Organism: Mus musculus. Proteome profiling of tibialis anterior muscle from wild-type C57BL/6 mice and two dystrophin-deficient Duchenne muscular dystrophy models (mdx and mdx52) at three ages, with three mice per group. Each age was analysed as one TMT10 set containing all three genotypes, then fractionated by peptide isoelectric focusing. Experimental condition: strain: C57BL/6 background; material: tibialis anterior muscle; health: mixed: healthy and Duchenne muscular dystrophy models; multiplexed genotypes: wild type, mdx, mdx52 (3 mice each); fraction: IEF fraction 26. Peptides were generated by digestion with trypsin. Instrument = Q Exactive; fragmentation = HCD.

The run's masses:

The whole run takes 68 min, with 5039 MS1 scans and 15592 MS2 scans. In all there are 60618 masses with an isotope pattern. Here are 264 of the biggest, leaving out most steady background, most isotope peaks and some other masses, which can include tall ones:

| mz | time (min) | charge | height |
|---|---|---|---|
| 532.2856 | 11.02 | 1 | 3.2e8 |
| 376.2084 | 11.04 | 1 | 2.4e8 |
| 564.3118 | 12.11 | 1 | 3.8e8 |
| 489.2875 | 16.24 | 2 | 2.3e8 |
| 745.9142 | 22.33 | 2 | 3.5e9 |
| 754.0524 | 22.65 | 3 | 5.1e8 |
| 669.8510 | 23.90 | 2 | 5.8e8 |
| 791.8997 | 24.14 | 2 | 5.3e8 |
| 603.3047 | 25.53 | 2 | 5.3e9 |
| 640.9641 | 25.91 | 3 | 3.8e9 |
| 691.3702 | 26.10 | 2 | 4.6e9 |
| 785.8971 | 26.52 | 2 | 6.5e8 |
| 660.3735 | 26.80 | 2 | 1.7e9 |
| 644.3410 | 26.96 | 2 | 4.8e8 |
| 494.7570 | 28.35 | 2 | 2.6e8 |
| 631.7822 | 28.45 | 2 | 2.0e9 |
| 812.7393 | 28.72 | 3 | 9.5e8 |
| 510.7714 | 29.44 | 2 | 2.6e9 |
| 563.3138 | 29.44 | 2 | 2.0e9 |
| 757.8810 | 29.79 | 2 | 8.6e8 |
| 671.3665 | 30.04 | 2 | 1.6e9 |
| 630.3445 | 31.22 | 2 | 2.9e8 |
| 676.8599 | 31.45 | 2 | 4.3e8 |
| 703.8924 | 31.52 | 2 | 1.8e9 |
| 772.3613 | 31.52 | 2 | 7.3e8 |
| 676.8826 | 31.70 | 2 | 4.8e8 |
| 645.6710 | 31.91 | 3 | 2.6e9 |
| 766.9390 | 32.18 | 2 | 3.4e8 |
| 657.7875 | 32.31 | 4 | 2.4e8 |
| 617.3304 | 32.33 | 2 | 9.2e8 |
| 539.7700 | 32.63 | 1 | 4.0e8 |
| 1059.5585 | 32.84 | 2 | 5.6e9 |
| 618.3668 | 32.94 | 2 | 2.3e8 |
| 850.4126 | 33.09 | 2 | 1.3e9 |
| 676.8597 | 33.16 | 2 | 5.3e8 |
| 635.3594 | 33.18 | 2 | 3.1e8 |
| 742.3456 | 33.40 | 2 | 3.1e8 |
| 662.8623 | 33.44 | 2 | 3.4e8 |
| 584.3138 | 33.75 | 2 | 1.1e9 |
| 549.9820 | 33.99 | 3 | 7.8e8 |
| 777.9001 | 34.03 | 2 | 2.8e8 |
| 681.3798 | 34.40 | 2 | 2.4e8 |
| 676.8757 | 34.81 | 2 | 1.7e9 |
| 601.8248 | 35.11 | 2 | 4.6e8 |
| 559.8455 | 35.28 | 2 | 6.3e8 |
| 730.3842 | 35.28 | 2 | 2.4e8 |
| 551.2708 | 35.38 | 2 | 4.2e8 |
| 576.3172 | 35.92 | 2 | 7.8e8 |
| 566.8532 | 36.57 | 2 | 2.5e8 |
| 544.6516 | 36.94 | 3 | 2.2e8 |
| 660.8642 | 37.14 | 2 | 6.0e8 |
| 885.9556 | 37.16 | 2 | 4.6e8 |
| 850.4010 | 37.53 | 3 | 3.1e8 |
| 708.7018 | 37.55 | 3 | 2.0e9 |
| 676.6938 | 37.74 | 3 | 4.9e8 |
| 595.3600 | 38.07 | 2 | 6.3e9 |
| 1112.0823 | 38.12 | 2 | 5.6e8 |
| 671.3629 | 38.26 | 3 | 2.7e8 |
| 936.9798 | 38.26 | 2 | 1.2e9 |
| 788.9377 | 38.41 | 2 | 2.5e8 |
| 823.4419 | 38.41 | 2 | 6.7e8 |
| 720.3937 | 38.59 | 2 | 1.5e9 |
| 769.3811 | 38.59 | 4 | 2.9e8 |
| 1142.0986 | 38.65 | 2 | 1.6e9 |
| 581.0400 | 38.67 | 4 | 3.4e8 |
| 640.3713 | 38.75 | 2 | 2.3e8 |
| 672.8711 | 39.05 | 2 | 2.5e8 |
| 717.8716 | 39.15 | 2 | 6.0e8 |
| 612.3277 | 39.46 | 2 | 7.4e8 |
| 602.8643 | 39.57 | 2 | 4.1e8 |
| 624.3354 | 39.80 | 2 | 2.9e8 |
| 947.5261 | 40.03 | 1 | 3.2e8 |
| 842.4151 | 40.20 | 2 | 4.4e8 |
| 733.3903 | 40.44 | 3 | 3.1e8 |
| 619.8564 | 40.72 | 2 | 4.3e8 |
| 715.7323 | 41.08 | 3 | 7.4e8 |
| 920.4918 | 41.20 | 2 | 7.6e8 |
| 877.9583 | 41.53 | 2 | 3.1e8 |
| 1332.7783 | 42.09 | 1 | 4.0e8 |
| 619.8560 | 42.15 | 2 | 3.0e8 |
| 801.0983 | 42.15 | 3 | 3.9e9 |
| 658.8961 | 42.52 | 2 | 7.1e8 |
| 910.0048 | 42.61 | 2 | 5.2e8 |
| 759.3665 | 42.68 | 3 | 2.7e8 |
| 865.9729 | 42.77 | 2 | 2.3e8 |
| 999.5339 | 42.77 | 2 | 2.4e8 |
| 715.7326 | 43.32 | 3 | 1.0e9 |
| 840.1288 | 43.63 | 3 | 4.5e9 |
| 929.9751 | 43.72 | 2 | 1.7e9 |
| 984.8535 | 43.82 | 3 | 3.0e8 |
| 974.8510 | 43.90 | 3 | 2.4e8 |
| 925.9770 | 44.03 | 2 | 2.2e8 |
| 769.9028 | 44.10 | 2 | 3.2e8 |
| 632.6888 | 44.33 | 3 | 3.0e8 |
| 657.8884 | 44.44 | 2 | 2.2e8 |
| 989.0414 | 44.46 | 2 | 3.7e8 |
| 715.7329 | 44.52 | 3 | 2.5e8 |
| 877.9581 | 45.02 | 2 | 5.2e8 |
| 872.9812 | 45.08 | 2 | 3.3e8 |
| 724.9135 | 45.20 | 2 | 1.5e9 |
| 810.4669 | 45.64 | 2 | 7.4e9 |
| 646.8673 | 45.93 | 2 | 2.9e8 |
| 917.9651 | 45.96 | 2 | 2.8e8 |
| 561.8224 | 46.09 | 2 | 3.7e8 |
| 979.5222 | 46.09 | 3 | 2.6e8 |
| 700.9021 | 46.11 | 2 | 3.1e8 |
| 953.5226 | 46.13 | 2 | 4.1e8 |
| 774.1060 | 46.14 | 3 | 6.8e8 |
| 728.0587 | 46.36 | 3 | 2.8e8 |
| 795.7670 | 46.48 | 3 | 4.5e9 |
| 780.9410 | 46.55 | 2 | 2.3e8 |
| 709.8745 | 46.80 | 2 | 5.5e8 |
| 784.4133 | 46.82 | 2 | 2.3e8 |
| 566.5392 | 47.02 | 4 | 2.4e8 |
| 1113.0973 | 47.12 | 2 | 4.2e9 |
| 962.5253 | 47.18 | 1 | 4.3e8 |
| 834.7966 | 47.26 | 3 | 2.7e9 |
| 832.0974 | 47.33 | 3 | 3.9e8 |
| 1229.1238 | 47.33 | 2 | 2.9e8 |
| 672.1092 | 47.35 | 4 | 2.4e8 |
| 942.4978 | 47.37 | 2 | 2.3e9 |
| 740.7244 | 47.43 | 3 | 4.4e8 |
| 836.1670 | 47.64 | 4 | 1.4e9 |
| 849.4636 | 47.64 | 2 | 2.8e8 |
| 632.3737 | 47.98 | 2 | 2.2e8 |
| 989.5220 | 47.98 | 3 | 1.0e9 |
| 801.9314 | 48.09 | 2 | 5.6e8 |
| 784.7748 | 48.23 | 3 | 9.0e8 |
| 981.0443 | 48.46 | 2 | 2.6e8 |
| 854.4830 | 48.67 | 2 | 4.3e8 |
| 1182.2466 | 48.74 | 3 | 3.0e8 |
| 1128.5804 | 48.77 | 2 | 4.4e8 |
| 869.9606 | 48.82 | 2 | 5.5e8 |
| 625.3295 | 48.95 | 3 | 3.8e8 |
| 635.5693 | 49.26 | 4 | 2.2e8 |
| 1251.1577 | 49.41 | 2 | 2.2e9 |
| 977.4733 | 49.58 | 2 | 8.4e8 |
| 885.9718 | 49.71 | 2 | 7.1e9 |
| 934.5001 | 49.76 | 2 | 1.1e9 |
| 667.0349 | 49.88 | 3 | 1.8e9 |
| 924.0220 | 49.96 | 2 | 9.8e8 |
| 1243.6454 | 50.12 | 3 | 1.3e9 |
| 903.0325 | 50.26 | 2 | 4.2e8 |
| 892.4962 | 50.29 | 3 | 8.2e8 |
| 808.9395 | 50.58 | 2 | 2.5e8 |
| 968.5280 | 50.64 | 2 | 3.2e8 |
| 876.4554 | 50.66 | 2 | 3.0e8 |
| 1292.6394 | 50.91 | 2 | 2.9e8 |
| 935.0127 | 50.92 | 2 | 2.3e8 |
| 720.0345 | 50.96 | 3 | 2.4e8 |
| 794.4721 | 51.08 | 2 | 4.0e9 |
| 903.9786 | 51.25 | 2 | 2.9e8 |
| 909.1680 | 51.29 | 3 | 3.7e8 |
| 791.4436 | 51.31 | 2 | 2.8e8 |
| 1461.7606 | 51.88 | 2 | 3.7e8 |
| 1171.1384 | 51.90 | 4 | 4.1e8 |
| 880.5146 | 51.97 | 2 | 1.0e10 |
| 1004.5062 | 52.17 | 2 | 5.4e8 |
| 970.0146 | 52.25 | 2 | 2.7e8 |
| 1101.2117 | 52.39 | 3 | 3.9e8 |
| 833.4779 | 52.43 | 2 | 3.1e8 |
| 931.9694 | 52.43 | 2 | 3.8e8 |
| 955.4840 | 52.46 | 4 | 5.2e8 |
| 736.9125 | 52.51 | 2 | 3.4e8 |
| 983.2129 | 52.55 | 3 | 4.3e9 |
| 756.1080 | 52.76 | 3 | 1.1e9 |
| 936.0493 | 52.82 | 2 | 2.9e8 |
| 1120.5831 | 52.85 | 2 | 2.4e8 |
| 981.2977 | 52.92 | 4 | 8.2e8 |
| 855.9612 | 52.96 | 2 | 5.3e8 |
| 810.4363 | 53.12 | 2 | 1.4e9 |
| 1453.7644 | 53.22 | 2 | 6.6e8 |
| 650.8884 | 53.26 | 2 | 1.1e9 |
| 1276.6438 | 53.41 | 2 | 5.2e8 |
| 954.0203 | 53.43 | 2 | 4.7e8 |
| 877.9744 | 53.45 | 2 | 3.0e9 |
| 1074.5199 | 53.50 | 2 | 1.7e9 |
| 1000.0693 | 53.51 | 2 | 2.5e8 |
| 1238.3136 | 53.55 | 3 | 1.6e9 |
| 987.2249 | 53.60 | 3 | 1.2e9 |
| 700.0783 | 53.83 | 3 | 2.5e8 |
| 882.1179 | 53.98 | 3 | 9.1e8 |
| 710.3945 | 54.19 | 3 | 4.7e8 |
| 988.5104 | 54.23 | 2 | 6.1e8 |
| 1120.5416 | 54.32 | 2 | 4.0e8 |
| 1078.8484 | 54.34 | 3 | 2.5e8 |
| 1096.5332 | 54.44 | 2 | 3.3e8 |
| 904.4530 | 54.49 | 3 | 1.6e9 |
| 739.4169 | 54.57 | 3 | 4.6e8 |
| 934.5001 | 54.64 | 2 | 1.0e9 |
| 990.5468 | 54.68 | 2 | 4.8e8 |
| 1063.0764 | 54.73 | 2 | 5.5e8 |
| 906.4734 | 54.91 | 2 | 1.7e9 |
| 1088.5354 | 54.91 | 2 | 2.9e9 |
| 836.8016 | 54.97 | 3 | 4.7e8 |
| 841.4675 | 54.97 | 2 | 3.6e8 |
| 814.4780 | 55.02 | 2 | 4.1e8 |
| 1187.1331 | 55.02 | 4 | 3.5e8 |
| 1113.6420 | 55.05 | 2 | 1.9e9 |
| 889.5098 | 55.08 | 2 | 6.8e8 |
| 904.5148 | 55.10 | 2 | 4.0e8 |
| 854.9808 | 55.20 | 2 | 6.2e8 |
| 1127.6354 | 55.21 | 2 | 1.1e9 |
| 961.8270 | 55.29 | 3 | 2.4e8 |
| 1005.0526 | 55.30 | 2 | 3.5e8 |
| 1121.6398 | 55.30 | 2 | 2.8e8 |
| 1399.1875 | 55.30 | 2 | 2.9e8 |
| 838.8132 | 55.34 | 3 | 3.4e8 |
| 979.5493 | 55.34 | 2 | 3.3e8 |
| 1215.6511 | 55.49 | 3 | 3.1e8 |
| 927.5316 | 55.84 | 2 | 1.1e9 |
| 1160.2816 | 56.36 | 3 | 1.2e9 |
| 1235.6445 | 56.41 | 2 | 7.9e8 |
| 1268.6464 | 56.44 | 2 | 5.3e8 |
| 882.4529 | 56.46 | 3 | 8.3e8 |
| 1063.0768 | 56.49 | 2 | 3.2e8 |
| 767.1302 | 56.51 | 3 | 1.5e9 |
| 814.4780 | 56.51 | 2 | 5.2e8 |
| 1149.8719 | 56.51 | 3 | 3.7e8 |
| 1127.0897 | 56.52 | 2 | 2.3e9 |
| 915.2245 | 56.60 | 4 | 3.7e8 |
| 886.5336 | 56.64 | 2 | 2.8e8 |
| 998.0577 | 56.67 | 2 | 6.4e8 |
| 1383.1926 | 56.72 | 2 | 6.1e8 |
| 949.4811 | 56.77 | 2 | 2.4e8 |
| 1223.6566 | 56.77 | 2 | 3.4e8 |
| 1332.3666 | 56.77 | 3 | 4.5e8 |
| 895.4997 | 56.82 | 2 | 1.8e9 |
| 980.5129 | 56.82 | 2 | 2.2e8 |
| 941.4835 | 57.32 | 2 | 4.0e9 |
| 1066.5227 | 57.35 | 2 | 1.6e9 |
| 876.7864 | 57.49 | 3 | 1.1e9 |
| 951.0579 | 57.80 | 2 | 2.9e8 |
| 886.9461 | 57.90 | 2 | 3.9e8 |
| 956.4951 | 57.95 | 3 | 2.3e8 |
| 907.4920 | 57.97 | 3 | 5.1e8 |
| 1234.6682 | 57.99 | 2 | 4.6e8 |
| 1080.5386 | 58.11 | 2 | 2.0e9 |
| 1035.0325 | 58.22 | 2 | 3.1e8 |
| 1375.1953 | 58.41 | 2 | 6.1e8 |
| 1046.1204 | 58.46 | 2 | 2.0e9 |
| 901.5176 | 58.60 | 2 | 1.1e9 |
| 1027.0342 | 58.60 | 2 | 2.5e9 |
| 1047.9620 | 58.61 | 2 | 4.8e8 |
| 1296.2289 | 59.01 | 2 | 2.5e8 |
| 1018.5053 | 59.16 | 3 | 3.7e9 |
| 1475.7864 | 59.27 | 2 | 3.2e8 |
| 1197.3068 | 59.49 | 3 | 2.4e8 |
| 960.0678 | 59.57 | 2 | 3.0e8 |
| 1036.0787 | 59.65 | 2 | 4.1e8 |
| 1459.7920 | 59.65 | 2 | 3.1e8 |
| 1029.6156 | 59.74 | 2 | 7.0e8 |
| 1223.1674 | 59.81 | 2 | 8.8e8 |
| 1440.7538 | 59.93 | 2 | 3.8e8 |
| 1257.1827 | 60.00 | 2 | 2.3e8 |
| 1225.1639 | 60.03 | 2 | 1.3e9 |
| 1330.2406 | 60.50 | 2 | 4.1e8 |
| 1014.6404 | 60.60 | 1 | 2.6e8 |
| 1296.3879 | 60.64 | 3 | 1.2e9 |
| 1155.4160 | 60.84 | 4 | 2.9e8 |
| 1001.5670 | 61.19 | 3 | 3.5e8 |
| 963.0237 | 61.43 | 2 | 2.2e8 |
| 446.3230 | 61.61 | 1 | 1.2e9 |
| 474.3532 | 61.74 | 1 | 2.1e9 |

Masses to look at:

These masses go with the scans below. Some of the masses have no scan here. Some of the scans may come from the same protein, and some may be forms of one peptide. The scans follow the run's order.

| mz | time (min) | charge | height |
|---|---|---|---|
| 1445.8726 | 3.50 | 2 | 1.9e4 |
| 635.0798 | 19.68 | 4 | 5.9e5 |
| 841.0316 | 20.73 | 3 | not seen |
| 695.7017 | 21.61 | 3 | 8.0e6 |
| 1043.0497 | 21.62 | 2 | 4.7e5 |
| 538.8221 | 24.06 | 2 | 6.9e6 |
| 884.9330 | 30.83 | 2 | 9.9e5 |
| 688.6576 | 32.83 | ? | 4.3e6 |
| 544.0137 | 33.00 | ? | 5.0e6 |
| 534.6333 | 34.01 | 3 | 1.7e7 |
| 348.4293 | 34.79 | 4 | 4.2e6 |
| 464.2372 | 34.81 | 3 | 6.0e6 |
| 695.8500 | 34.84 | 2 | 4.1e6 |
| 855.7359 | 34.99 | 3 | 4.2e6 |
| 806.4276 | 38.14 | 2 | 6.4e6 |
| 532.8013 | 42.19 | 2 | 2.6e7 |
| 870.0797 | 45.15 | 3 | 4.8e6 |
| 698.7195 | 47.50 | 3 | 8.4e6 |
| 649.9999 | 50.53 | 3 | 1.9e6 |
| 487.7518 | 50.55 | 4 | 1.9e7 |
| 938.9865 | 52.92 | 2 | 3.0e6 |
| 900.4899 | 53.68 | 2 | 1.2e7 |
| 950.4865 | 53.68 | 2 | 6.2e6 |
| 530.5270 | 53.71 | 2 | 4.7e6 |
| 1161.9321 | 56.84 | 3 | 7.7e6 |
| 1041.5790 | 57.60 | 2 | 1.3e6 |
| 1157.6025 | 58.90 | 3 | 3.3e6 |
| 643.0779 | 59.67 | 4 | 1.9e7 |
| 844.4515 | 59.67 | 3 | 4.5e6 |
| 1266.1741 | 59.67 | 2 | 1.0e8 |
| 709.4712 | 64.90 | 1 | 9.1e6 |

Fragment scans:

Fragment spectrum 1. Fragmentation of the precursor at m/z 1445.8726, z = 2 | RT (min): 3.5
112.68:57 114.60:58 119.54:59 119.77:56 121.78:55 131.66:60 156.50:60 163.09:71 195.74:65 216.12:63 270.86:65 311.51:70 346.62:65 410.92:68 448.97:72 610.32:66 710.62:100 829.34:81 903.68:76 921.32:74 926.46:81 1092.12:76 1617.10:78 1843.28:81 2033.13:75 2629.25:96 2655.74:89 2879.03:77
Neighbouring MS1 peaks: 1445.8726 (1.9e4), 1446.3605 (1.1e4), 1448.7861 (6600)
Suggested sequence: unassigned

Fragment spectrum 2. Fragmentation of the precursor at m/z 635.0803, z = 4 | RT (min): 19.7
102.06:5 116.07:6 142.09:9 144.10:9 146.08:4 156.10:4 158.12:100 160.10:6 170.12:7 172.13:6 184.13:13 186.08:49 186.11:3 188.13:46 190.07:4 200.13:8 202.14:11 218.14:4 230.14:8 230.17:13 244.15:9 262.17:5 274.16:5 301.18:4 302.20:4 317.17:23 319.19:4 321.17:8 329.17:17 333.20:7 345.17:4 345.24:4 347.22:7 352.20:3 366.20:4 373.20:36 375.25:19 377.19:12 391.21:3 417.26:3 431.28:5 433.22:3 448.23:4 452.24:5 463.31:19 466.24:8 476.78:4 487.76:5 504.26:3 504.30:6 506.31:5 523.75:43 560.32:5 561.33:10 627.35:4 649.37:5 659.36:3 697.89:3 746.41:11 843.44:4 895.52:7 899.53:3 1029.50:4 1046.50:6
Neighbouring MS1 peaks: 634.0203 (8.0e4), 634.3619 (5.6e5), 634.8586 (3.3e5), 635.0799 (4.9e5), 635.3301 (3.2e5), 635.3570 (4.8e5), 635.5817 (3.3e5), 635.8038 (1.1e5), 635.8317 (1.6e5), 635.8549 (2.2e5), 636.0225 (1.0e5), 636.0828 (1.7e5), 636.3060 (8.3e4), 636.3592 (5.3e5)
Suggested sequence: (tmt)-SREEAEDPSADK(tmt)DADSK(tmt) 90%
Peak labels: {"102.06": "imm. E", "230.17": "intact tag", "366.20": "b4++", "463.31": "y2", "466.24": "b6++", "523.75": "b7++", "560.32": "y3-H2O", "561.33": "y6++", "649.37": "y4", "697.89": "y9++", "746.41": "y10++", "1046.50": "b7"}

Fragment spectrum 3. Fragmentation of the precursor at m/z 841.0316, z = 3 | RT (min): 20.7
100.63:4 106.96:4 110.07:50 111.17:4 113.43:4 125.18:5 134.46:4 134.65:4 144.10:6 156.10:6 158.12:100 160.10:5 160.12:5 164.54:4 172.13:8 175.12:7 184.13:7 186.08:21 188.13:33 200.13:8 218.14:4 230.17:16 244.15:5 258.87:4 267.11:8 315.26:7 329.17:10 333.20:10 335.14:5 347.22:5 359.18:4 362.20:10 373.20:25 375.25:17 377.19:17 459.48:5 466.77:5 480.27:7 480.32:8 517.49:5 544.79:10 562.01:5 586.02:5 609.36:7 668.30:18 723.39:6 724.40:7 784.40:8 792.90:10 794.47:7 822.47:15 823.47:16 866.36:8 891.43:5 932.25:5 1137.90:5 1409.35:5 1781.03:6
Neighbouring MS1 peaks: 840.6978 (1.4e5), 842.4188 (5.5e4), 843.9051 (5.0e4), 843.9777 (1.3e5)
Suggested sequence: (tmt)-IHENVHEEEEDM(ox)DSYQDR selected as M+1 80%
Peak labels: {"110.07": "imm. H", "175.12": "y1", "230.17": "intact tag", "315.26": "a1", "362.20": "b4++", "480.27": "b6++", "480.32": "b2", "544.79": "b7++", "609.36": "b3", "668.30": "y5", "723.39": "b4", "794.47": "a5", "822.47": "b5", "823.47": "b5 isotope", "866.36": "y7-CH4SO"}

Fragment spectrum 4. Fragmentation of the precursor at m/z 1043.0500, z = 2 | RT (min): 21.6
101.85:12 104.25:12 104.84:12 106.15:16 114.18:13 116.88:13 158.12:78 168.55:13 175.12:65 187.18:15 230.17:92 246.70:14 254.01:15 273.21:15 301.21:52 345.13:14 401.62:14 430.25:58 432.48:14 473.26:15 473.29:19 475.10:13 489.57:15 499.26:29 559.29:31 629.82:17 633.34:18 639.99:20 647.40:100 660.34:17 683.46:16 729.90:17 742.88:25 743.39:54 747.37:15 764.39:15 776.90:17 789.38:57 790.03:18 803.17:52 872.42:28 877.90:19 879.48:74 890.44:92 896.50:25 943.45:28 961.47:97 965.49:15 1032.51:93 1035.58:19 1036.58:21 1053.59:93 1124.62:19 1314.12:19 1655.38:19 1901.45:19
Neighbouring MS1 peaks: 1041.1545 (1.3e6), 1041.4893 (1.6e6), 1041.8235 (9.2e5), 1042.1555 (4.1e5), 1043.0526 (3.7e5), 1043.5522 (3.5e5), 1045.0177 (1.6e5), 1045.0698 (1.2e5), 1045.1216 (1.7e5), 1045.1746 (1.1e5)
Suggested sequence: (tmt)-AEETETAAPPPDK(tmt)DR 99%
Peak labels: {"175.12": "y1", "230.17": "intact tag", "273.21": "a1", "301.21": "b1", "430.25": "b2", "473.29": "internal DK(tmt)", "559.29": "b3", "647.40": "y3", "660.34": "b4", "789.38": "b5", "872.42": "b6-H2O", "879.48": "internal PPPDK(tmt)D", "890.44": "b6", "943.45": "b7-H2O", "961.47": "b7", "1032.51": "b8", "1035.58": "y7-H2O", "1036.58": "y7-H2O isotope", "1053.59": "y7", "1124.62": "y8"}

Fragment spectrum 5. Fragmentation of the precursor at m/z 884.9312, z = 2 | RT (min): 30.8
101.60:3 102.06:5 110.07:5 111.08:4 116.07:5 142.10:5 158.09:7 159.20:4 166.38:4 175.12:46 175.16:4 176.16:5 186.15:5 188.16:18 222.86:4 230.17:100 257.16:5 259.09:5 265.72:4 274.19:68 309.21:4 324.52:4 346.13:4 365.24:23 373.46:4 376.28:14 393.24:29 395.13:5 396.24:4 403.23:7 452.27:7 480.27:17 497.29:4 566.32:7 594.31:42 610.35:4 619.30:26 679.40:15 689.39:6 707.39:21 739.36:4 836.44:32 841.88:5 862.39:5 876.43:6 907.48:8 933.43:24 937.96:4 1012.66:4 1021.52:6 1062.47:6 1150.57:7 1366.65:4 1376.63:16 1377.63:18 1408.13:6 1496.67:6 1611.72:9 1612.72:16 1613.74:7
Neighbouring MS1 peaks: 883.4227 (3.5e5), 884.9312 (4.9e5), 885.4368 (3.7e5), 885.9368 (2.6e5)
Suggested sequence: (tmt)-YSNIEANESEEVR 99%
Peak labels: {"102.06": "imm. E", "158.09": "y1-NH3", "175.12": "y1", "230.17": "intact tag", "257.16": "y2-NH3", "259.09": "internal EE", "274.19": "y2", "346.13": "internal ESE", "365.24": "a1", "393.24": "b1", "403.23": "y3", "452.27": "a2", "480.27": "b2", "566.32": "a3", "594.31": "b3", "619.30": "y5", "679.40": "a4", "689.39": "b4-H2O", "707.39": "b4", "836.44": "b5", "862.39": "y7", "876.43": "parent-NH3++", "907.48": "b6", "933.43": "y8", "1021.52": "b7", "1062.47": "y9", "1150.57": "b8", "1376.63": "y12", "1377.63": "y12 isotope"}

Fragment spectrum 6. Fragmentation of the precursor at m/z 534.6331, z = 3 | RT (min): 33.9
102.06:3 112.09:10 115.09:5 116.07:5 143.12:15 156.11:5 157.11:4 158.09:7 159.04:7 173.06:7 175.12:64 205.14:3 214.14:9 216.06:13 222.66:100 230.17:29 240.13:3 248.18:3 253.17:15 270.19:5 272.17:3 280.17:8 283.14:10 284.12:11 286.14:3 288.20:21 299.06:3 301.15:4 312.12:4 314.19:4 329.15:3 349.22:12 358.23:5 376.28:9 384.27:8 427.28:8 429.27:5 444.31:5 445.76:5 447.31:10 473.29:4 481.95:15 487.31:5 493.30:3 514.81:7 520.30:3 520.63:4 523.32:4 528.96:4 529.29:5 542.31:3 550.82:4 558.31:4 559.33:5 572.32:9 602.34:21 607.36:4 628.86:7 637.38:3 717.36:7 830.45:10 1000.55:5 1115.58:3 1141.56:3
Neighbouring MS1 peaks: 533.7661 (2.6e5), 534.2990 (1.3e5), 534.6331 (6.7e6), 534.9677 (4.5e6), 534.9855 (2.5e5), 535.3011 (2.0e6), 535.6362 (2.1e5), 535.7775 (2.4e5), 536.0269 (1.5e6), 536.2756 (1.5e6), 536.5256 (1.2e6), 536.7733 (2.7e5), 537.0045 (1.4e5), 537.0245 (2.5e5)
Suggested sequence: (tmt)-TIDQNLEDLRR 98%
Peak labels: {"102.06": "imm. E", "112.09": "imm. R-NH3", "157.11": "y1-H2O", "158.09": "y1-NH3", "175.12": "y1", "214.14": "y3-NH3++", "222.66": "y3++", "230.17": "intact tag", "280.17": "y4++", "314.19": "y2-NH3", "427.28": "y3-NH3", "444.31": "b2", "528.96": "parent-NH3+++", "529.29": "parent-NH3+++ isotope", "542.31": "y4-NH3", "559.33": "b3", "1141.56": "b8-NH3"}

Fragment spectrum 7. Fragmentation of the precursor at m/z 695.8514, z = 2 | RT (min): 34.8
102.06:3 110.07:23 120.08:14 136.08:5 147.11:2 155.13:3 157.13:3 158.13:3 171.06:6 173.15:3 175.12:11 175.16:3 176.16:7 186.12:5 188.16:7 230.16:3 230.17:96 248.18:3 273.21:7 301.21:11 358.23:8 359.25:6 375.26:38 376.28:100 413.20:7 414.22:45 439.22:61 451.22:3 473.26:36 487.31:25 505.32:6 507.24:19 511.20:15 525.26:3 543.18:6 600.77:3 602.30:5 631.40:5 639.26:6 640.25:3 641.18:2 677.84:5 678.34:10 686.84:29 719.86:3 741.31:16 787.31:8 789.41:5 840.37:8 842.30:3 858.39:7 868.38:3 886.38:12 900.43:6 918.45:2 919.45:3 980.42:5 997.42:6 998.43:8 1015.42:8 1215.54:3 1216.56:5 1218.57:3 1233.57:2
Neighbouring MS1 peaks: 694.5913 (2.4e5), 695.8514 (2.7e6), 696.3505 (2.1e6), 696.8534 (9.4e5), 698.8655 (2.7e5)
Suggested sequence: (tmt)-AGDEFVEK(tmt) + a calcium ion in place of two protons (+37.947 Da) (site open) 90%
Peak labels: {"102.06": "imm. E", "120.08": "imm. F", "230.17": "intact tag", "273.21": "a1", "301.21": "b1", "358.23": "b2", "359.25": "y1-NH3", "376.28": "y1", "473.26": "b3", "487.31": "y2-H2O", "505.32": "y2", "543.18": "internal E(ca)FVE", "640.25": "b4", "686.84": "parent-H2O++", "787.31": "b5", "858.39": "a6", "868.38": "b6-H2O", "886.38": "b6", "900.43": "y5-H2O", "918.45": "y5", "919.45": "y5 isotope", "997.42": "b7-H2O", "1015.42": "b7"}

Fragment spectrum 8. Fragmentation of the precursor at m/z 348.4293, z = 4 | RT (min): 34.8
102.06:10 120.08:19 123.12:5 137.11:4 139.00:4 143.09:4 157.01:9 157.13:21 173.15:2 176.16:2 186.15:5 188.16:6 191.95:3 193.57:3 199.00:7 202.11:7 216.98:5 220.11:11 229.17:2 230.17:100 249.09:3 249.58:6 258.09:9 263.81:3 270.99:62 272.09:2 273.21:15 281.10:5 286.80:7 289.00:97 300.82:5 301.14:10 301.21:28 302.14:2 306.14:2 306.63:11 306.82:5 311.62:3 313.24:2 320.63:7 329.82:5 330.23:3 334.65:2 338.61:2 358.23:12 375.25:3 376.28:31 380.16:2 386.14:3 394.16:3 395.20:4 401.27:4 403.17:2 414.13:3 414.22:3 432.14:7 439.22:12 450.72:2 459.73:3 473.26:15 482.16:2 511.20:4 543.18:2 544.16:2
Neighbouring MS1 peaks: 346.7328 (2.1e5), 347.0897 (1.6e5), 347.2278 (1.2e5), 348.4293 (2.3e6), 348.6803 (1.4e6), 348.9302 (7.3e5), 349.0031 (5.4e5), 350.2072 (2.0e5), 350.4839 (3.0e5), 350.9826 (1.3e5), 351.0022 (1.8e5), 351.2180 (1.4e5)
Suggested sequence: no reliable match

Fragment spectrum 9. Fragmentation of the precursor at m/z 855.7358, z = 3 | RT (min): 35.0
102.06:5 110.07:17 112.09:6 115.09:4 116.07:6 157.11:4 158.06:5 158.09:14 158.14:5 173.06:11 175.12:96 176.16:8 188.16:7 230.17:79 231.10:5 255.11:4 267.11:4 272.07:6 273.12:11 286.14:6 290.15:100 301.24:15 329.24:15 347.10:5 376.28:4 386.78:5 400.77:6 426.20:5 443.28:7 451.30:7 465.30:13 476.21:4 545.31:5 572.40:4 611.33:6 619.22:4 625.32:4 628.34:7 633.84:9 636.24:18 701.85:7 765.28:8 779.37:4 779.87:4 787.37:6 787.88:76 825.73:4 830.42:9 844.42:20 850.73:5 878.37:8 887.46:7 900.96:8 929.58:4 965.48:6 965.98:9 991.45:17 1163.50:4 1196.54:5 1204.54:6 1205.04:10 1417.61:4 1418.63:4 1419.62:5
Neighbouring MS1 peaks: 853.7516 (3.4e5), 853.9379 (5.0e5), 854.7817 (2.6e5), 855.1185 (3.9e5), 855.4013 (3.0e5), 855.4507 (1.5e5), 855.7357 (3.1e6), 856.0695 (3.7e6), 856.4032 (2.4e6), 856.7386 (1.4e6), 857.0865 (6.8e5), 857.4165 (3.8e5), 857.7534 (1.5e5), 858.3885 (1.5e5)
Suggested sequence: (tmt)-VNK(tmt)EC(cam)C(cam)H(ox)GDLLEC(cam)ADDR 90%
Peak labels: {"102.06": "imm. E", "110.07": "imm. H", "112.09": "imm. R-NH3", "157.11": "y1-H2O", "158.09": "y1-NH3", "173.06": "internal GD", "175.12": "y1", "230.17": "intact tag", "273.12": "y2-NH3", "286.14": "internal GDL", "290.15": "y2", "301.24": "a1", "329.24": "b1", "347.10": "internal C(cam)AD", "400.77": "b3++", "443.28": "b2", "465.30": "b4++", "476.21": "y4", "545.31": "b5++", "619.22": "y5-NH3", "625.32": "b6++", "636.24": "y5", "701.85": "b7++", "765.28": "y6", "779.37": "b9-NH3++", "779.87": "b9-NH3++ isotope", "787.88": "b9++", "844.42": "b10++", "878.37": "y7", "900.96": "b11++", "929.58": "b4", "965.48": "b12++", "965.98": "b12++ isotope", "991.45": "y8", "1163.50": "y10"}

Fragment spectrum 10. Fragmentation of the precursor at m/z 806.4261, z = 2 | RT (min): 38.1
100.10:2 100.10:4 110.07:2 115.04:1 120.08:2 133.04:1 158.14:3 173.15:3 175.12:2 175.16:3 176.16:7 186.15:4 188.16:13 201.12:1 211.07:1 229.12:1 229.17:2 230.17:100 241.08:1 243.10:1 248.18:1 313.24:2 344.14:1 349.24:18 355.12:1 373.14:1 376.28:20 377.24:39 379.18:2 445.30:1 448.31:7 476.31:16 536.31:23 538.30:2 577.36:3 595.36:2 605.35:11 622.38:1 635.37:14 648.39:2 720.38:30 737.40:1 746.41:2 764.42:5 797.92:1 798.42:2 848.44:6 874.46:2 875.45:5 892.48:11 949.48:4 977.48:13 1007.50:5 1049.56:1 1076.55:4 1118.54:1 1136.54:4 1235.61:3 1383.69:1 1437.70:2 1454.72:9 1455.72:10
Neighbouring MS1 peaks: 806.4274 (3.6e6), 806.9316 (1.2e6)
Suggested sequence: (tmt)-FVEDQEVC(cam)K(tmt) 99%
Peak labels: {"120.08": "imm. F", "133.04": "imm. C(cam)", "201.12": "internal VE-CO", "229.12": "internal VE", "230.17": "intact tag", "344.14": "internal VED", "349.24": "a1", "355.12": "internal EDQ-H2O", "373.14": "internal EDQ", "376.28": "y1", "377.24": "b1", "448.31": "a2", "476.31": "b2", "536.31": "y2", "577.36": "a3", "605.35": "b3", "635.37": "y3", "720.38": "b4", "746.41": "y4-H2O", "764.42": "y4", "797.92": "parent-NH3++", "798.42": "parent-NH3++ isotope", "848.44": "b5", "874.46": "y5-H2O", "875.45": "y5-NH3", "892.48": "y5", "949.48": "a6", "977.48": "b6", "1007.50": "y6", "1076.55": "b7", "1118.54": "y7-H2O", "1136.54": "y7", "1235.61": "y8"}

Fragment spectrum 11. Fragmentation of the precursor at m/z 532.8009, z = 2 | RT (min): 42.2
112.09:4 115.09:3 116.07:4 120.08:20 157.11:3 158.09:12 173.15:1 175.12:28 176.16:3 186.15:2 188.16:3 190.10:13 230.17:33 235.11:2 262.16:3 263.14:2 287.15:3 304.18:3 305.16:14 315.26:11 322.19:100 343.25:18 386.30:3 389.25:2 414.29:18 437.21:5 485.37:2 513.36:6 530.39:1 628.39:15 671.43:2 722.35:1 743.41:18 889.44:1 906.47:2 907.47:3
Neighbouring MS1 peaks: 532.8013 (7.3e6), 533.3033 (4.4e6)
Suggested sequence: (tmt)-LAAE(me)DFR 90%
Peak labels: {"112.09": "imm. R-NH3", "120.08": "imm. F", "157.11": "y1-H2O", "158.09": "y1-NH3", "175.12": "y1", "230.17": "intact tag", "304.18": "y2-H2O", "305.16": "y2-NH3", "315.26": "a1", "322.19": "y2", "343.25": "b1", "386.30": "a2", "414.29": "b2", "437.21": "y3", "628.39": "b4", "722.35": "y6", "743.41": "b5"}

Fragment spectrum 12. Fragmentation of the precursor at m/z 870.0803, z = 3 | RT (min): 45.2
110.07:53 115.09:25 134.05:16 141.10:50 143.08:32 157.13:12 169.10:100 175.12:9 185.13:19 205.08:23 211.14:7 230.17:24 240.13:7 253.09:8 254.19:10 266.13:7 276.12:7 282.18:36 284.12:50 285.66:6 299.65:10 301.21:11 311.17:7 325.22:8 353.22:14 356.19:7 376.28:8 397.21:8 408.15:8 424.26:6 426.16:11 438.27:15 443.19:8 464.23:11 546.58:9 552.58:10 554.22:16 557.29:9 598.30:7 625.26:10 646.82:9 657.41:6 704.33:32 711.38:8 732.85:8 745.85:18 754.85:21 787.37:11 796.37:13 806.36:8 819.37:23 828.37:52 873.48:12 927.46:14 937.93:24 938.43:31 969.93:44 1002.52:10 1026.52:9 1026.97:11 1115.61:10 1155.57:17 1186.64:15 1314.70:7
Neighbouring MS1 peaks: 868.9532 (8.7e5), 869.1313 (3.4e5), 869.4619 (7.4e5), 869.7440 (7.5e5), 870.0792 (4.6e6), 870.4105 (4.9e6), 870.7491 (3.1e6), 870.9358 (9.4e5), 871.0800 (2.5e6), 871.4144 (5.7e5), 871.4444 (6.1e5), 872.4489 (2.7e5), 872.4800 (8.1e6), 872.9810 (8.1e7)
Suggested sequence: (tmt)-AHC(cam)LSEVEHDTM(ox)PADLPAIAAD 99%
Peak labels: {"110.07": "imm. H", "134.05": "y1", "205.08": "y2", "230.17": "intact tag", "276.12": "y3", "282.18": "internal LPA", "284.12": "internal PAD", "299.65": "b3++", "301.21": "b1", "353.22": "internal PAIA", "356.19": "b4++", "397.21": "internal PADL", "424.26": "internal PAIAA", "438.27": "b2", "464.23": "b6++", "557.29": "y6", "598.30": "b3", "646.82": "b9++", "704.33": "b10++", "711.38": "b4", "745.85": "b11-H2O++", "754.85": "b11++", "819.37": "b12-H2O++", "828.37": "b12++", "927.46": "b6", "969.93": "b15++", "1026.52": "b7", "1155.57": "b8"}

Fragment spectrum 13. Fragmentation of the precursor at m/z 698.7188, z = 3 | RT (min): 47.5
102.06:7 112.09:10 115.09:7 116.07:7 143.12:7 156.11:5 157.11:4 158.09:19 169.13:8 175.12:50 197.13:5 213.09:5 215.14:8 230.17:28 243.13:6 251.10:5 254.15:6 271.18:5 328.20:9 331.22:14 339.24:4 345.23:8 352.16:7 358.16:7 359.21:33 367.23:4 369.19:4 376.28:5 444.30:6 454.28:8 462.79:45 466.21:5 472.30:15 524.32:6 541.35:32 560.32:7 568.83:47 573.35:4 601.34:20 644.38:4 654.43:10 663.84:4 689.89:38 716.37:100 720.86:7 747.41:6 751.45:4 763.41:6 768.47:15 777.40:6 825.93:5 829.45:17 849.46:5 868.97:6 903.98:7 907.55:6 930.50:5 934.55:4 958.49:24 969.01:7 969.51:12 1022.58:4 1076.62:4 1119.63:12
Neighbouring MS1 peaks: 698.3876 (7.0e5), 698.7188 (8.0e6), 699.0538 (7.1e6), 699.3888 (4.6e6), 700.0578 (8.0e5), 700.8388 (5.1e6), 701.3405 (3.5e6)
Suggested sequence: (tmt)-ELEDIEPDRNLPVGLR 99%
Peak labels: {"102.06": "imm. E", "112.09": "imm. R-NH3", "157.11": "y1-H2O", "158.09": "y1-NH3", "169.13": "internal PV-CO", "175.12": "y1", "197.13": "internal PV", "213.09": "internal PD", "215.14": "internal LE-CO", "230.17": "intact tag", "243.13": "internal LE", "254.15": "internal PVG", "271.18": "y5++", "328.20": "y3-NH3", "331.22": "a1", "345.23": "y3", "358.16": "internal LED", "359.21": "b1", "367.23": "internal LPVG", "369.19": "internal PDR", "462.79": "y8++", "472.30": "b2", "524.32": "y5-NH3", "541.35": "y5", "560.32": "y10-NH3++", "568.83": "y10++", "573.35": "a3", "601.34": "b3", "654.43": "y6", "663.84": "b9++", "689.89": "y12++", "716.37": "b4", "720.86": "b10++", "747.41": "y13++", "751.45": "y7-NH3", "768.47": "y7", "777.40": "b11++", "825.93": "b12++", "829.45": "b5", "903.98": "b14++", "907.55": "y8-NH3", "930.50": "a6", "958.49": "b6", "1022.58": "y9-NH3", "1119.63": "y10-NH3"}

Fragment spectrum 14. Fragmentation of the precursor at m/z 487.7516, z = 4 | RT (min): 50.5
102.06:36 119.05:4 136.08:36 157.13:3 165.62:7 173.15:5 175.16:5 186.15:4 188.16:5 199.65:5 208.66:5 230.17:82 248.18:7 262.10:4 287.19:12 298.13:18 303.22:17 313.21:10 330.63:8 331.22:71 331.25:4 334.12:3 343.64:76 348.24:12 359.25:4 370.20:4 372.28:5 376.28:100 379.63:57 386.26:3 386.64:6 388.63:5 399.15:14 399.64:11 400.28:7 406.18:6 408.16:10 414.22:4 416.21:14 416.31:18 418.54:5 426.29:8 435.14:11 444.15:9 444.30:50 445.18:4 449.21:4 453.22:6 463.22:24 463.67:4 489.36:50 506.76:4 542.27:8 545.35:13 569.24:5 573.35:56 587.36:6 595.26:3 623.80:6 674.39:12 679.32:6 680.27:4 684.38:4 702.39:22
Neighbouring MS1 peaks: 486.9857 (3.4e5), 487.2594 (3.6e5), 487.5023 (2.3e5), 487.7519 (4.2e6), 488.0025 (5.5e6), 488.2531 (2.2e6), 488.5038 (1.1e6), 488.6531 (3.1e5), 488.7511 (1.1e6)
Suggested sequence: (tmt)-TIEEYAIC(cam)PDLK(tmt), carrying a calcium ion in place of two protons (+37.947 Da) at an undetermined site 90%
Peak labels: {"102.06": "imm. E", "136.08": "imm. Y", "230.17": "intact tag", "303.22": "a1", "331.22": "b1", "359.25": "y1-NH3", "370.20": "y4++", "376.28": "y1", "416.31": "a2", "426.29": "b2-H2O", "444.30": "b2", "489.36": "y2", "506.76": "y6++", "542.27": "y7++", "545.35": "a3", "573.35": "b3", "623.80": "y8++", "674.39": "a4", "679.32": "y9-H2O++", "684.38": "b4-H2O", "702.39": "b4"}

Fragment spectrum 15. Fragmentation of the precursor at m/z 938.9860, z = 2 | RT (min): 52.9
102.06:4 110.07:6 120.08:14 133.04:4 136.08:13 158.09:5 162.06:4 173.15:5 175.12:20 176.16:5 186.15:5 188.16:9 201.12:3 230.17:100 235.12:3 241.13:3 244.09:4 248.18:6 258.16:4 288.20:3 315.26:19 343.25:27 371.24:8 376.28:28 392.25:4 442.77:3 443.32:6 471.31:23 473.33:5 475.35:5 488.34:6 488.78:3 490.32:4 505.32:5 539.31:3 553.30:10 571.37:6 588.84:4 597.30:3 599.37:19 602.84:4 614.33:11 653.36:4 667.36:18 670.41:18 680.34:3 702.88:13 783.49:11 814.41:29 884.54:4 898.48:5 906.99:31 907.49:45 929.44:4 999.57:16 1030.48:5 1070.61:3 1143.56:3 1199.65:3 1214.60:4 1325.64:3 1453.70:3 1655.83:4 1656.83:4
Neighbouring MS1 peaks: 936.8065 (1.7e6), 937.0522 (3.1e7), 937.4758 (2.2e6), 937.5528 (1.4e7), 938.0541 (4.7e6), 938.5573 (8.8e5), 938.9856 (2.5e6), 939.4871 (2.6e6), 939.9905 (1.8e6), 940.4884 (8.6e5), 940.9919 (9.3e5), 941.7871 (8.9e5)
Suggested sequence: (tmt)-LQQALTDAENEIM(ox)R 99%
Peak labels: {"102.06": "imm. E", "158.09": "y1-NH3", "175.12": "y1", "230.17": "intact tag", "258.16": "y2-CH4SO", "315.26": "a1", "343.25": "b1", "371.24": "y3-CH4SO", "443.32": "a2", "471.31": "b2", "571.37": "a3", "599.37": "b3", "614.33": "y5-CH4SO", "670.41": "b4", "783.49": "b5", "814.41": "y7-CH4SO", "884.54": "b6", "906.99": "parent-CH4SO++", "907.49": "parent-CH4SO++ isotope", "929.44": "y8-CH4SO", "999.57": "b7", "1030.48": "y9-CH4SO", "1070.61": "b8", "1143.56": "y10-CH4SO", "1199.65": "b9", "1214.60": "y11-CH4SO"}

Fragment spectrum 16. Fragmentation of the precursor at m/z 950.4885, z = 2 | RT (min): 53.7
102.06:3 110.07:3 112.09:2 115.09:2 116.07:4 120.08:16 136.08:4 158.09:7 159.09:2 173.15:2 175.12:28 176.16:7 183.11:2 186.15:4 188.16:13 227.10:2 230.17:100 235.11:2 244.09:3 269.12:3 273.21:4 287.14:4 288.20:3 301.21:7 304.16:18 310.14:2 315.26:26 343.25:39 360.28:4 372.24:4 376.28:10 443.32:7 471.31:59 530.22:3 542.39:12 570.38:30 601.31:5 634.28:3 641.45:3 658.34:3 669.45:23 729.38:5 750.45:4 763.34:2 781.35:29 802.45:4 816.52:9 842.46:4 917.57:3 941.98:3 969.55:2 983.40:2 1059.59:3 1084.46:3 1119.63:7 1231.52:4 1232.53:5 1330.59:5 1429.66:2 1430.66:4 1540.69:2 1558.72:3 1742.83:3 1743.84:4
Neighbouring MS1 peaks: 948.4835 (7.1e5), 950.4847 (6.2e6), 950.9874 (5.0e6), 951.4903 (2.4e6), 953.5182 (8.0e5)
Suggested sequence: (tmt)-LQVVFTSDFSNEER 99%
Peak labels: {"102.06": "imm. E", "112.09": "imm. R-NH3", "120.08": "imm. F", "158.09": "y1-NH3", "175.12": "y1", "230.17": "intact tag", "235.11": "internal FS", "244.09": "internal NE", "287.14": "y2-NH3", "304.16": "y2", "315.26": "a1", "343.25": "b1", "443.32": "a2", "471.31": "b2", "530.22": "y4-NH3", "542.39": "a3", "570.38": "b3", "634.28": "y5", "641.45": "a4", "669.45": "b4", "763.34": "y6-H2O", "781.35": "y6", "816.52": "b5", "917.57": "b6", "941.98": "parent-NH3++", "983.40": "y8", "1084.46": "y9", "1119.63": "b8", "1231.52": "y10", "1232.53": "y10 isotope", "1330.59": "y11", "1429.66": "y12", "1430.66": "y12 isotope", "1540.69": "y13-NH3"}

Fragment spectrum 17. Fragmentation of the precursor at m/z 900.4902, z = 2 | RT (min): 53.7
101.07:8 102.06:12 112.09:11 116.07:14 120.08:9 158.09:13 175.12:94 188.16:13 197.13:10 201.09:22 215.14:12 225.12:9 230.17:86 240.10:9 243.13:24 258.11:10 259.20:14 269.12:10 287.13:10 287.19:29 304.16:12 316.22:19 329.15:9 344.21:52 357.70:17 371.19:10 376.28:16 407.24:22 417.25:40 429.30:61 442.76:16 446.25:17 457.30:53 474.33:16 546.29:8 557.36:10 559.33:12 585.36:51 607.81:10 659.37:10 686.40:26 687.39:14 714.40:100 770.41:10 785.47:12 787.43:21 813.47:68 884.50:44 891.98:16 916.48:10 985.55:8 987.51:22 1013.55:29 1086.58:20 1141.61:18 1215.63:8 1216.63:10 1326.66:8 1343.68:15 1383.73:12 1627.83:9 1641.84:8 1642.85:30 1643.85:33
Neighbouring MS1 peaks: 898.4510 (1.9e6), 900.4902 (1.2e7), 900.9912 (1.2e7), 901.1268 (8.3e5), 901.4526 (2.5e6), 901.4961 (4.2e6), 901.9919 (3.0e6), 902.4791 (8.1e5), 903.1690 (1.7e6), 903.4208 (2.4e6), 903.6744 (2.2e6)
Suggested sequence: (tmt)-GGLQEVAEQLELER 99%
Peak labels: {"101.07": "imm. Q", "102.06": "imm. E", "112.09": "imm. R-NH3", "158.09": "y1-NH3", "175.12": "y1", "201.09": "internal AE", "215.14": "internal LE-CO", "225.12": "internal LE-H2O", "230.17": "intact tag", "240.10": "internal QE-H2O", "243.13": "internal LE", "258.11": "internal QE", "259.20": "a1", "287.13": "y2-NH3", "287.19": "b1", "304.16": "y2", "316.22": "a2", "329.15": "internal AEQ", "344.21": "b2", "371.19": "internal LQE", "417.25": "y3", "429.30": "a3", "457.30": "b3", "546.29": "y4", "557.36": "a4", "585.36": "b4", "659.37": "y5", "686.40": "a5", "714.40": "b5", "770.41": "y6-NH3", "785.47": "a6", "787.43": "y6", "813.47": "b6", "884.50": "b7", "891.98": "parent-NH3++", "916.48": "y7", "985.55": "a8", "987.51": "y8", "1013.55": "b8", "1086.58": "y9", "1141.61": "b9", "1215.63": "y10", "1216.63": "y10 isotope", "1326.66": "y11-NH3", "1343.68": "y11", "1383.73": "b11"}

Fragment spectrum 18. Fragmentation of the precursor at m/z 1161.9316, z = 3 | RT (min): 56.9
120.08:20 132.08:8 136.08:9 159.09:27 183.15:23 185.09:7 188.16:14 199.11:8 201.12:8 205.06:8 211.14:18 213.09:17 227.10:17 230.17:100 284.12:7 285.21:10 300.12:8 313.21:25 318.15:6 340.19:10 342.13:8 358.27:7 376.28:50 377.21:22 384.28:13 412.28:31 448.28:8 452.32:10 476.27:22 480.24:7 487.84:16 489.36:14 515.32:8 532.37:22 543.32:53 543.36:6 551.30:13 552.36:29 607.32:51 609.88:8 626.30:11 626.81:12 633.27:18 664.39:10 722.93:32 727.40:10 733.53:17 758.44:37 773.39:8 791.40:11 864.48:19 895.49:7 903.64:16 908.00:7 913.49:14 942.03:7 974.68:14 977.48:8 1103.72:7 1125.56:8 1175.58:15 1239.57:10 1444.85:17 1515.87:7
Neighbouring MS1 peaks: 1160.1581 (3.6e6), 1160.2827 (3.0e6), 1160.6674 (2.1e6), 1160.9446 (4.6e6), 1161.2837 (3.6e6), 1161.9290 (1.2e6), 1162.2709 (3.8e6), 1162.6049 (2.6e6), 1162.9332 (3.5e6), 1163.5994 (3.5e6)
Suggested sequence: (tmt)-M(ox)VMPSWFDLM(ox)GLSPDAPEDEAGIK(tmt)K(tmt) 99%
Peak labels: {"120.08": "imm. F", "159.09": "imm. W", "185.09": "internal PS", "199.11": "internal PE-CO", "201.12": "internal LS", "205.06": "internal M(ox)G", "213.09": "internal PD", "227.10": "internal PE", "230.17": "intact tag", "284.12": "internal PDA", "300.12": "internal SPD", "318.15": "internal LM(ox)G", "342.13": "internal PED", "358.27": "y1-H2O", "376.28": "y1", "377.21": "b1", "412.28": "b2-CH4SO", "448.28": "a2", "452.32": "y4++", "476.27": "b2", "487.84": "y5++", "543.32": "b3-CH4SO", "543.36": "y6-H2O++", "552.36": "y6++", "607.32": "b3", "609.88": "y7++", "633.27": "internal PSWFD", "722.93": "y9++", "727.40": "b5-CH4SO", "733.53": "y2", "758.44": "y10++", "773.39": "b5-H2O", "791.40": "b5", "864.48": "y12++", "903.64": "y4", "908.00": "y13++", "913.49": "b6-CH4SO", "974.68": "y5", "977.48": "b6", "1103.72": "y6", "1175.58": "b8-CH4SO", "1239.57": "b8", "1444.85": "y9", "1515.87": "y10"}

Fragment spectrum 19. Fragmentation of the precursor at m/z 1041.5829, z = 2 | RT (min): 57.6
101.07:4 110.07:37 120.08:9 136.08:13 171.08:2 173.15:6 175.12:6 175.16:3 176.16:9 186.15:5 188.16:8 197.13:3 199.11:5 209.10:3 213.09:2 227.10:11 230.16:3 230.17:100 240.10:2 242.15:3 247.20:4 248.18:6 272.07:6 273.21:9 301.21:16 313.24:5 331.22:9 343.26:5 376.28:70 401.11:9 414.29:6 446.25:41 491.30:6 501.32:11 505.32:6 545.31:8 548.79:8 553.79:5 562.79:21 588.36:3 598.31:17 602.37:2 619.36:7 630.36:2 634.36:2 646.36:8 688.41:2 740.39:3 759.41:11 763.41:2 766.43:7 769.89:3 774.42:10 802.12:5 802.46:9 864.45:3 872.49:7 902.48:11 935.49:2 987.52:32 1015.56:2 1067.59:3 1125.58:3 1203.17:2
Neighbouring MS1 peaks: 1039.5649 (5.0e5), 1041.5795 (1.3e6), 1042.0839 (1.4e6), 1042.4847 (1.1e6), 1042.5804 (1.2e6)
Suggested sequence: (tmt)-TDVTQQLSTLFQDK(tmt) 99%
Peak labels: {"101.07": "imm. Q", "120.08": "imm. F", "230.17": "intact tag", "331.22": "b1", "376.28": "y1", "446.25": "b2", "491.30": "y2", "545.31": "b3", "619.36": "y3", "646.36": "b4", "766.43": "y4", "774.42": "b5", "902.48": "b6", "1015.56": "b7", "1067.59": "y7"}

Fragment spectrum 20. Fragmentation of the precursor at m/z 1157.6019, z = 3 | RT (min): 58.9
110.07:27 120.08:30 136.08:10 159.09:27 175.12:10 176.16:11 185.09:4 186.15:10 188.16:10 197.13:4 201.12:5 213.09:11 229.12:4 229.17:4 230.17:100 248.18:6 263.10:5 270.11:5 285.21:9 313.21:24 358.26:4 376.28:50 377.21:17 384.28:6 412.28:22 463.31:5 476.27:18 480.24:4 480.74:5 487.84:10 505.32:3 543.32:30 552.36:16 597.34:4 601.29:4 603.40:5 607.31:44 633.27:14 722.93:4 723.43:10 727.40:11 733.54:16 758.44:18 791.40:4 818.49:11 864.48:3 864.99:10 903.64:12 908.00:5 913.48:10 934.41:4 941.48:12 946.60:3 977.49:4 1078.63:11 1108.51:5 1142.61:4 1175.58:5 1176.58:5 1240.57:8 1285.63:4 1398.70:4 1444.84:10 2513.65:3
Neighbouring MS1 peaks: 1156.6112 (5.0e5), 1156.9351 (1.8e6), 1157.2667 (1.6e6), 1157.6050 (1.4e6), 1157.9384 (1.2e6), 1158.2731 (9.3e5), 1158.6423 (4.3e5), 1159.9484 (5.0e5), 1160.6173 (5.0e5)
Suggested sequence: (tmt)-M(ox)VMPSWFDLMGLSPDAPEDEAGIK(tmt)K(tmt) selected as M+3 99%
Peak labels: {"120.08": "imm. F", "159.09": "imm. W", "230.17": "intact tag", "358.26": "y1-H2O", "376.28": "y1", "377.21": "b1", "412.28": "b2-CH4SO", "476.27": "b2", "487.84": "y5++", "543.32": "b3-CH4SO", "552.36": "y6++", "607.31": "b3", "633.27": "internal PSWFD", "722.93": "y9++", "723.43": "y9++ isotope", "727.40": "b5-CH4SO", "733.54": "y2", "758.44": "y10++", "791.40": "b5", "864.48": "y12++", "864.99": "y12++ isotope", "903.64": "y4", "908.00": "y13++", "913.48": "b6-CH4SO", "977.49": "b6", "1175.58": "b8-CH4SO", "1176.58": "b8-CH4SO isotope", "1444.84": "y9"}

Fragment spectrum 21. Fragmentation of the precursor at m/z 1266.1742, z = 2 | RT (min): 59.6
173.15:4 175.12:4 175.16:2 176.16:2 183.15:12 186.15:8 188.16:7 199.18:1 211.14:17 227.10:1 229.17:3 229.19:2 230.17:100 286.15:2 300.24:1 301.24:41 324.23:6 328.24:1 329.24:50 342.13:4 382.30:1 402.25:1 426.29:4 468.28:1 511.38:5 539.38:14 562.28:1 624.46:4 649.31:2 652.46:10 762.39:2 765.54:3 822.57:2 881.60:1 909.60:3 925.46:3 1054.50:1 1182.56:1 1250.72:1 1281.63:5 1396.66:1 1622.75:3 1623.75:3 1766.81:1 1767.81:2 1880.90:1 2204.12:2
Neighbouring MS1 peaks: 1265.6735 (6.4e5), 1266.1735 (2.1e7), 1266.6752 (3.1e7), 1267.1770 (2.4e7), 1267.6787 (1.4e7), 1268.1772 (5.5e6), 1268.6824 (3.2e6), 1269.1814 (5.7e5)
Suggested sequence: (tmt)-VPLILGSPEDVQEYLSC(cam)VQR 99%
Peak labels: {"175.12": "y1", "183.15": "internal PL-CO", "211.14": "internal PL", "227.10": "internal PE", "230.17": "intact tag", "286.15": "y2-NH3", "301.24": "a1", "324.23": "internal PLI", "329.24": "b1", "342.13": "internal PED", "402.25": "y3", "426.29": "b2", "511.38": "a3", "539.38": "b3", "562.28": "y4", "624.46": "a4", "649.31": "y5", "652.46": "b4", "762.39": "y6", "765.54": "b5", "822.57": "b6", "881.60": "a7", "909.60": "b7", "925.46": "y7", "1054.50": "y8", "1182.56": "y9", "1250.72": "b10", "1281.63": "y10", "1396.66": "y11", "1622.75": "y13", "1623.75": "y13 isotope", "1766.81": "y15", "1767.81": "y15 isotope"}

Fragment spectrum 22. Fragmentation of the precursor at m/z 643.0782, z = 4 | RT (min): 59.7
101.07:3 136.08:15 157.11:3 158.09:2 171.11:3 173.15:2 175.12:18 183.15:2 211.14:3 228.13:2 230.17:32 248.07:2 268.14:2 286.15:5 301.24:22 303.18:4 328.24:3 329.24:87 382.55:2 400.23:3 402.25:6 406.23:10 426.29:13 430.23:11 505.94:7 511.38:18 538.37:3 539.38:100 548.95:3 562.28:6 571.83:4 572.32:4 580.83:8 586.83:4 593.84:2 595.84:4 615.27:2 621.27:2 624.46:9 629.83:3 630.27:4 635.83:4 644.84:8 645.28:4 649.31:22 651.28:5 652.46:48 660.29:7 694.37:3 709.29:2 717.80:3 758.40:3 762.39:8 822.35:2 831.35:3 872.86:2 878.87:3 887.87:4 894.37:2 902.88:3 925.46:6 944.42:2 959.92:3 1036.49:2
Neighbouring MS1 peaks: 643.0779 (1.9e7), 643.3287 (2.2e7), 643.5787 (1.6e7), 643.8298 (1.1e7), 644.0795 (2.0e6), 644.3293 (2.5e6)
Relative to scan 21, the neutral mass is about 37.95 Da heavier. Shared peaks include that scan's b3, b4, y1, y3, y4, y5, y6 and y7.
Suggested sequence: (tmt)-VPLILGSPEDVQEYLSC(cam)VQR with a calcium ion in place of two protons (+37.947 Da) (unlocalised) 90%
Peak labels: {"101.07": "imm. Q", "136.08": "imm. Y", "157.11": "y1-H2O", "158.09": "y1-NH3", "171.11": "internal LG", "175.12": "y1", "183.15": "internal PL-CO", "211.14": "internal PL", "228.13": "internal VQ", "230.17": "intact tag", "248.07": "internal SC(cam)", "286.15": "y2-NH3", "301.24": "a1", "303.18": "y2", "329.24": "b1", "402.25": "y3", "426.29": "b2", "511.38": "a3", "539.38": "b3", "562.28": "y4", "624.46": "a4", "649.31": "y5", "652.46": "b4", "709.29": "y11-NH3++", "717.80": "y11++", "762.39": "y6", "894.37": "y15-NH3++", "902.88": "y15++", "925.46": "y7", "1036.49": "y8-H2O"}

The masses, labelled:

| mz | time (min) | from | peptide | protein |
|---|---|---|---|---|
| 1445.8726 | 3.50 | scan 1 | unknown | - |
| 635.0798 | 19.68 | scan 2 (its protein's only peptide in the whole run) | (tmt)-SREEAEDPSADK(tmt)DADSK(tmt) | Bptf (rests on one peptide) |
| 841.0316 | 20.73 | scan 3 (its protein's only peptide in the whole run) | (tmt)-IHENVHEEEEDM(ox)DSYQDR selected as M+1 (uncertain) | Kif13b, if the peptide is right (rests on one peptide) |
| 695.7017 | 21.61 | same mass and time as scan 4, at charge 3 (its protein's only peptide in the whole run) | (tmt)-AEETETAAPPPDK(tmt)DR | Ppp4r2 (rests on one peptide) |
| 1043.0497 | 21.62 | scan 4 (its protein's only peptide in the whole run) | (tmt)-AEETETAAPPPDK(tmt)DR | Ppp4r2 (rests on one peptide) |
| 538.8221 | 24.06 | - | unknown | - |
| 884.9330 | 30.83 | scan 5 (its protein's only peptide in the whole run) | (tmt)-YSNIEANESEEVR | Capns1 (rests on one peptide) |
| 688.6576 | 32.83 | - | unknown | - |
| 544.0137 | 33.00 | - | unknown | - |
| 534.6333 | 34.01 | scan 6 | (tmt)-TIDQNLEDLRR | Apoa4 |
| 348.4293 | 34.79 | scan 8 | unknown | - |
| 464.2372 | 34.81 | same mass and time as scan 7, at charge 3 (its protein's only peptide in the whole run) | (tmt)-AGDEFVEK(tmt) + a calcium ion in place of two protons (+37.947 Da) (site open) | Hadh (rests on one peptide) |
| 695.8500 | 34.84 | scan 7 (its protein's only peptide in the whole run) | (tmt)-AGDEFVEK(tmt) with a calcium ion in place of two protons (+37.947 Da); the site is not settled | Hadh (rests on one peptide) |
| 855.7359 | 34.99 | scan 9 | (tmt)-VNK(tmt)EC(cam)C(cam)H(ox)GDLLEC(cam)ADDR | Alb |
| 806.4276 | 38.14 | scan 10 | (tmt)-FVEDQEVC(cam)K(tmt) | Alb |
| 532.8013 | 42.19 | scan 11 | (tmt)-LAAE(me)DFR | - |
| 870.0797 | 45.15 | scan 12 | (tmt)-AHC(cam)LSEVEHDTM(ox)PADLPAIAAD | Alb |
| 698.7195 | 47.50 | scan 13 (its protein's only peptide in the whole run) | (tmt)-ELEDIEPDRNLPVGLR | Lmod2 (rests on one peptide) |
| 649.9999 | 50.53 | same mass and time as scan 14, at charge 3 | (tmt)-TIEEYAIC(cam)PDLK(tmt) with a calcium ion in place of two protons (+37.947 Da); the site is not settled | Pgm1 |
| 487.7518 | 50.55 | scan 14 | (tmt)-TIEEYAIC(cam)PDLK(tmt), carrying a calcium ion in place of two protons (+37.947 Da) at an undetermined site | Pgm1 |
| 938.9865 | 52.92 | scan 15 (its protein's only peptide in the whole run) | (tmt)-LQQALTDAENEIM(ox)R | Trip11 (rests on one peptide) |
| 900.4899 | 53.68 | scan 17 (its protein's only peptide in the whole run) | (tmt)-GGLQEVAEQLELER | Cnot7 (rests on one peptide) |
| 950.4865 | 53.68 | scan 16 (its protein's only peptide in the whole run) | (tmt)-LQVVFTSDFSNEER | C1s1 (rests on one peptide) |
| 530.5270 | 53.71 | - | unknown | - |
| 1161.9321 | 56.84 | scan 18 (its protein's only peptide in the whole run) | (tmt)-M(ox)VMPSWFDLM(ox)GLSPDAPEDEAGIK(tmt)K(tmt) | Lypla2 (rests on one peptide) |
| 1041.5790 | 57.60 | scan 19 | (tmt)-TDVTQQLSTLFQDK(tmt) | Apoa4 |
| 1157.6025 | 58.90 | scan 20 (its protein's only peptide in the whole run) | (tmt)-M(ox)VMPSWFDLMGLSPDAPEDEAGIK(tmt)K(tmt) selected as M+3 | Lypla2 (rests on one peptide) |
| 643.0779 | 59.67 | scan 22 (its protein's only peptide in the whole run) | (tmt)-VPLILGSPEDVQEYLSC(cam)VQR with a calcium ion in place of two protons (+37.947 Da); the site is not settled | Fbp2 (rests on one peptide) |
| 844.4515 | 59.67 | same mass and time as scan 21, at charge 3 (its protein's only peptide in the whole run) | (tmt)-VPLILGSPEDVQEYLSC(cam)VQR | Fbp2 (rests on one peptide) |
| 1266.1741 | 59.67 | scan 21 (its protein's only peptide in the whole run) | (tmt)-VPLILGSPEDVQEYLSC(cam)VQR | Fbp2 (rests on one peptide) |
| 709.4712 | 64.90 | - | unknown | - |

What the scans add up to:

- Scans 6 and 19: 2 peptides of Apolipoprotein A-IV (Apoa4, P06728). These scans cover residues 52-65 and 211-221 of its 395 residues.
- Scans 9, 10 and 12: 3 peptides of Albumin (Alb, P07724). These scans cover residues 265-281 and 311-341 of its 608 residues.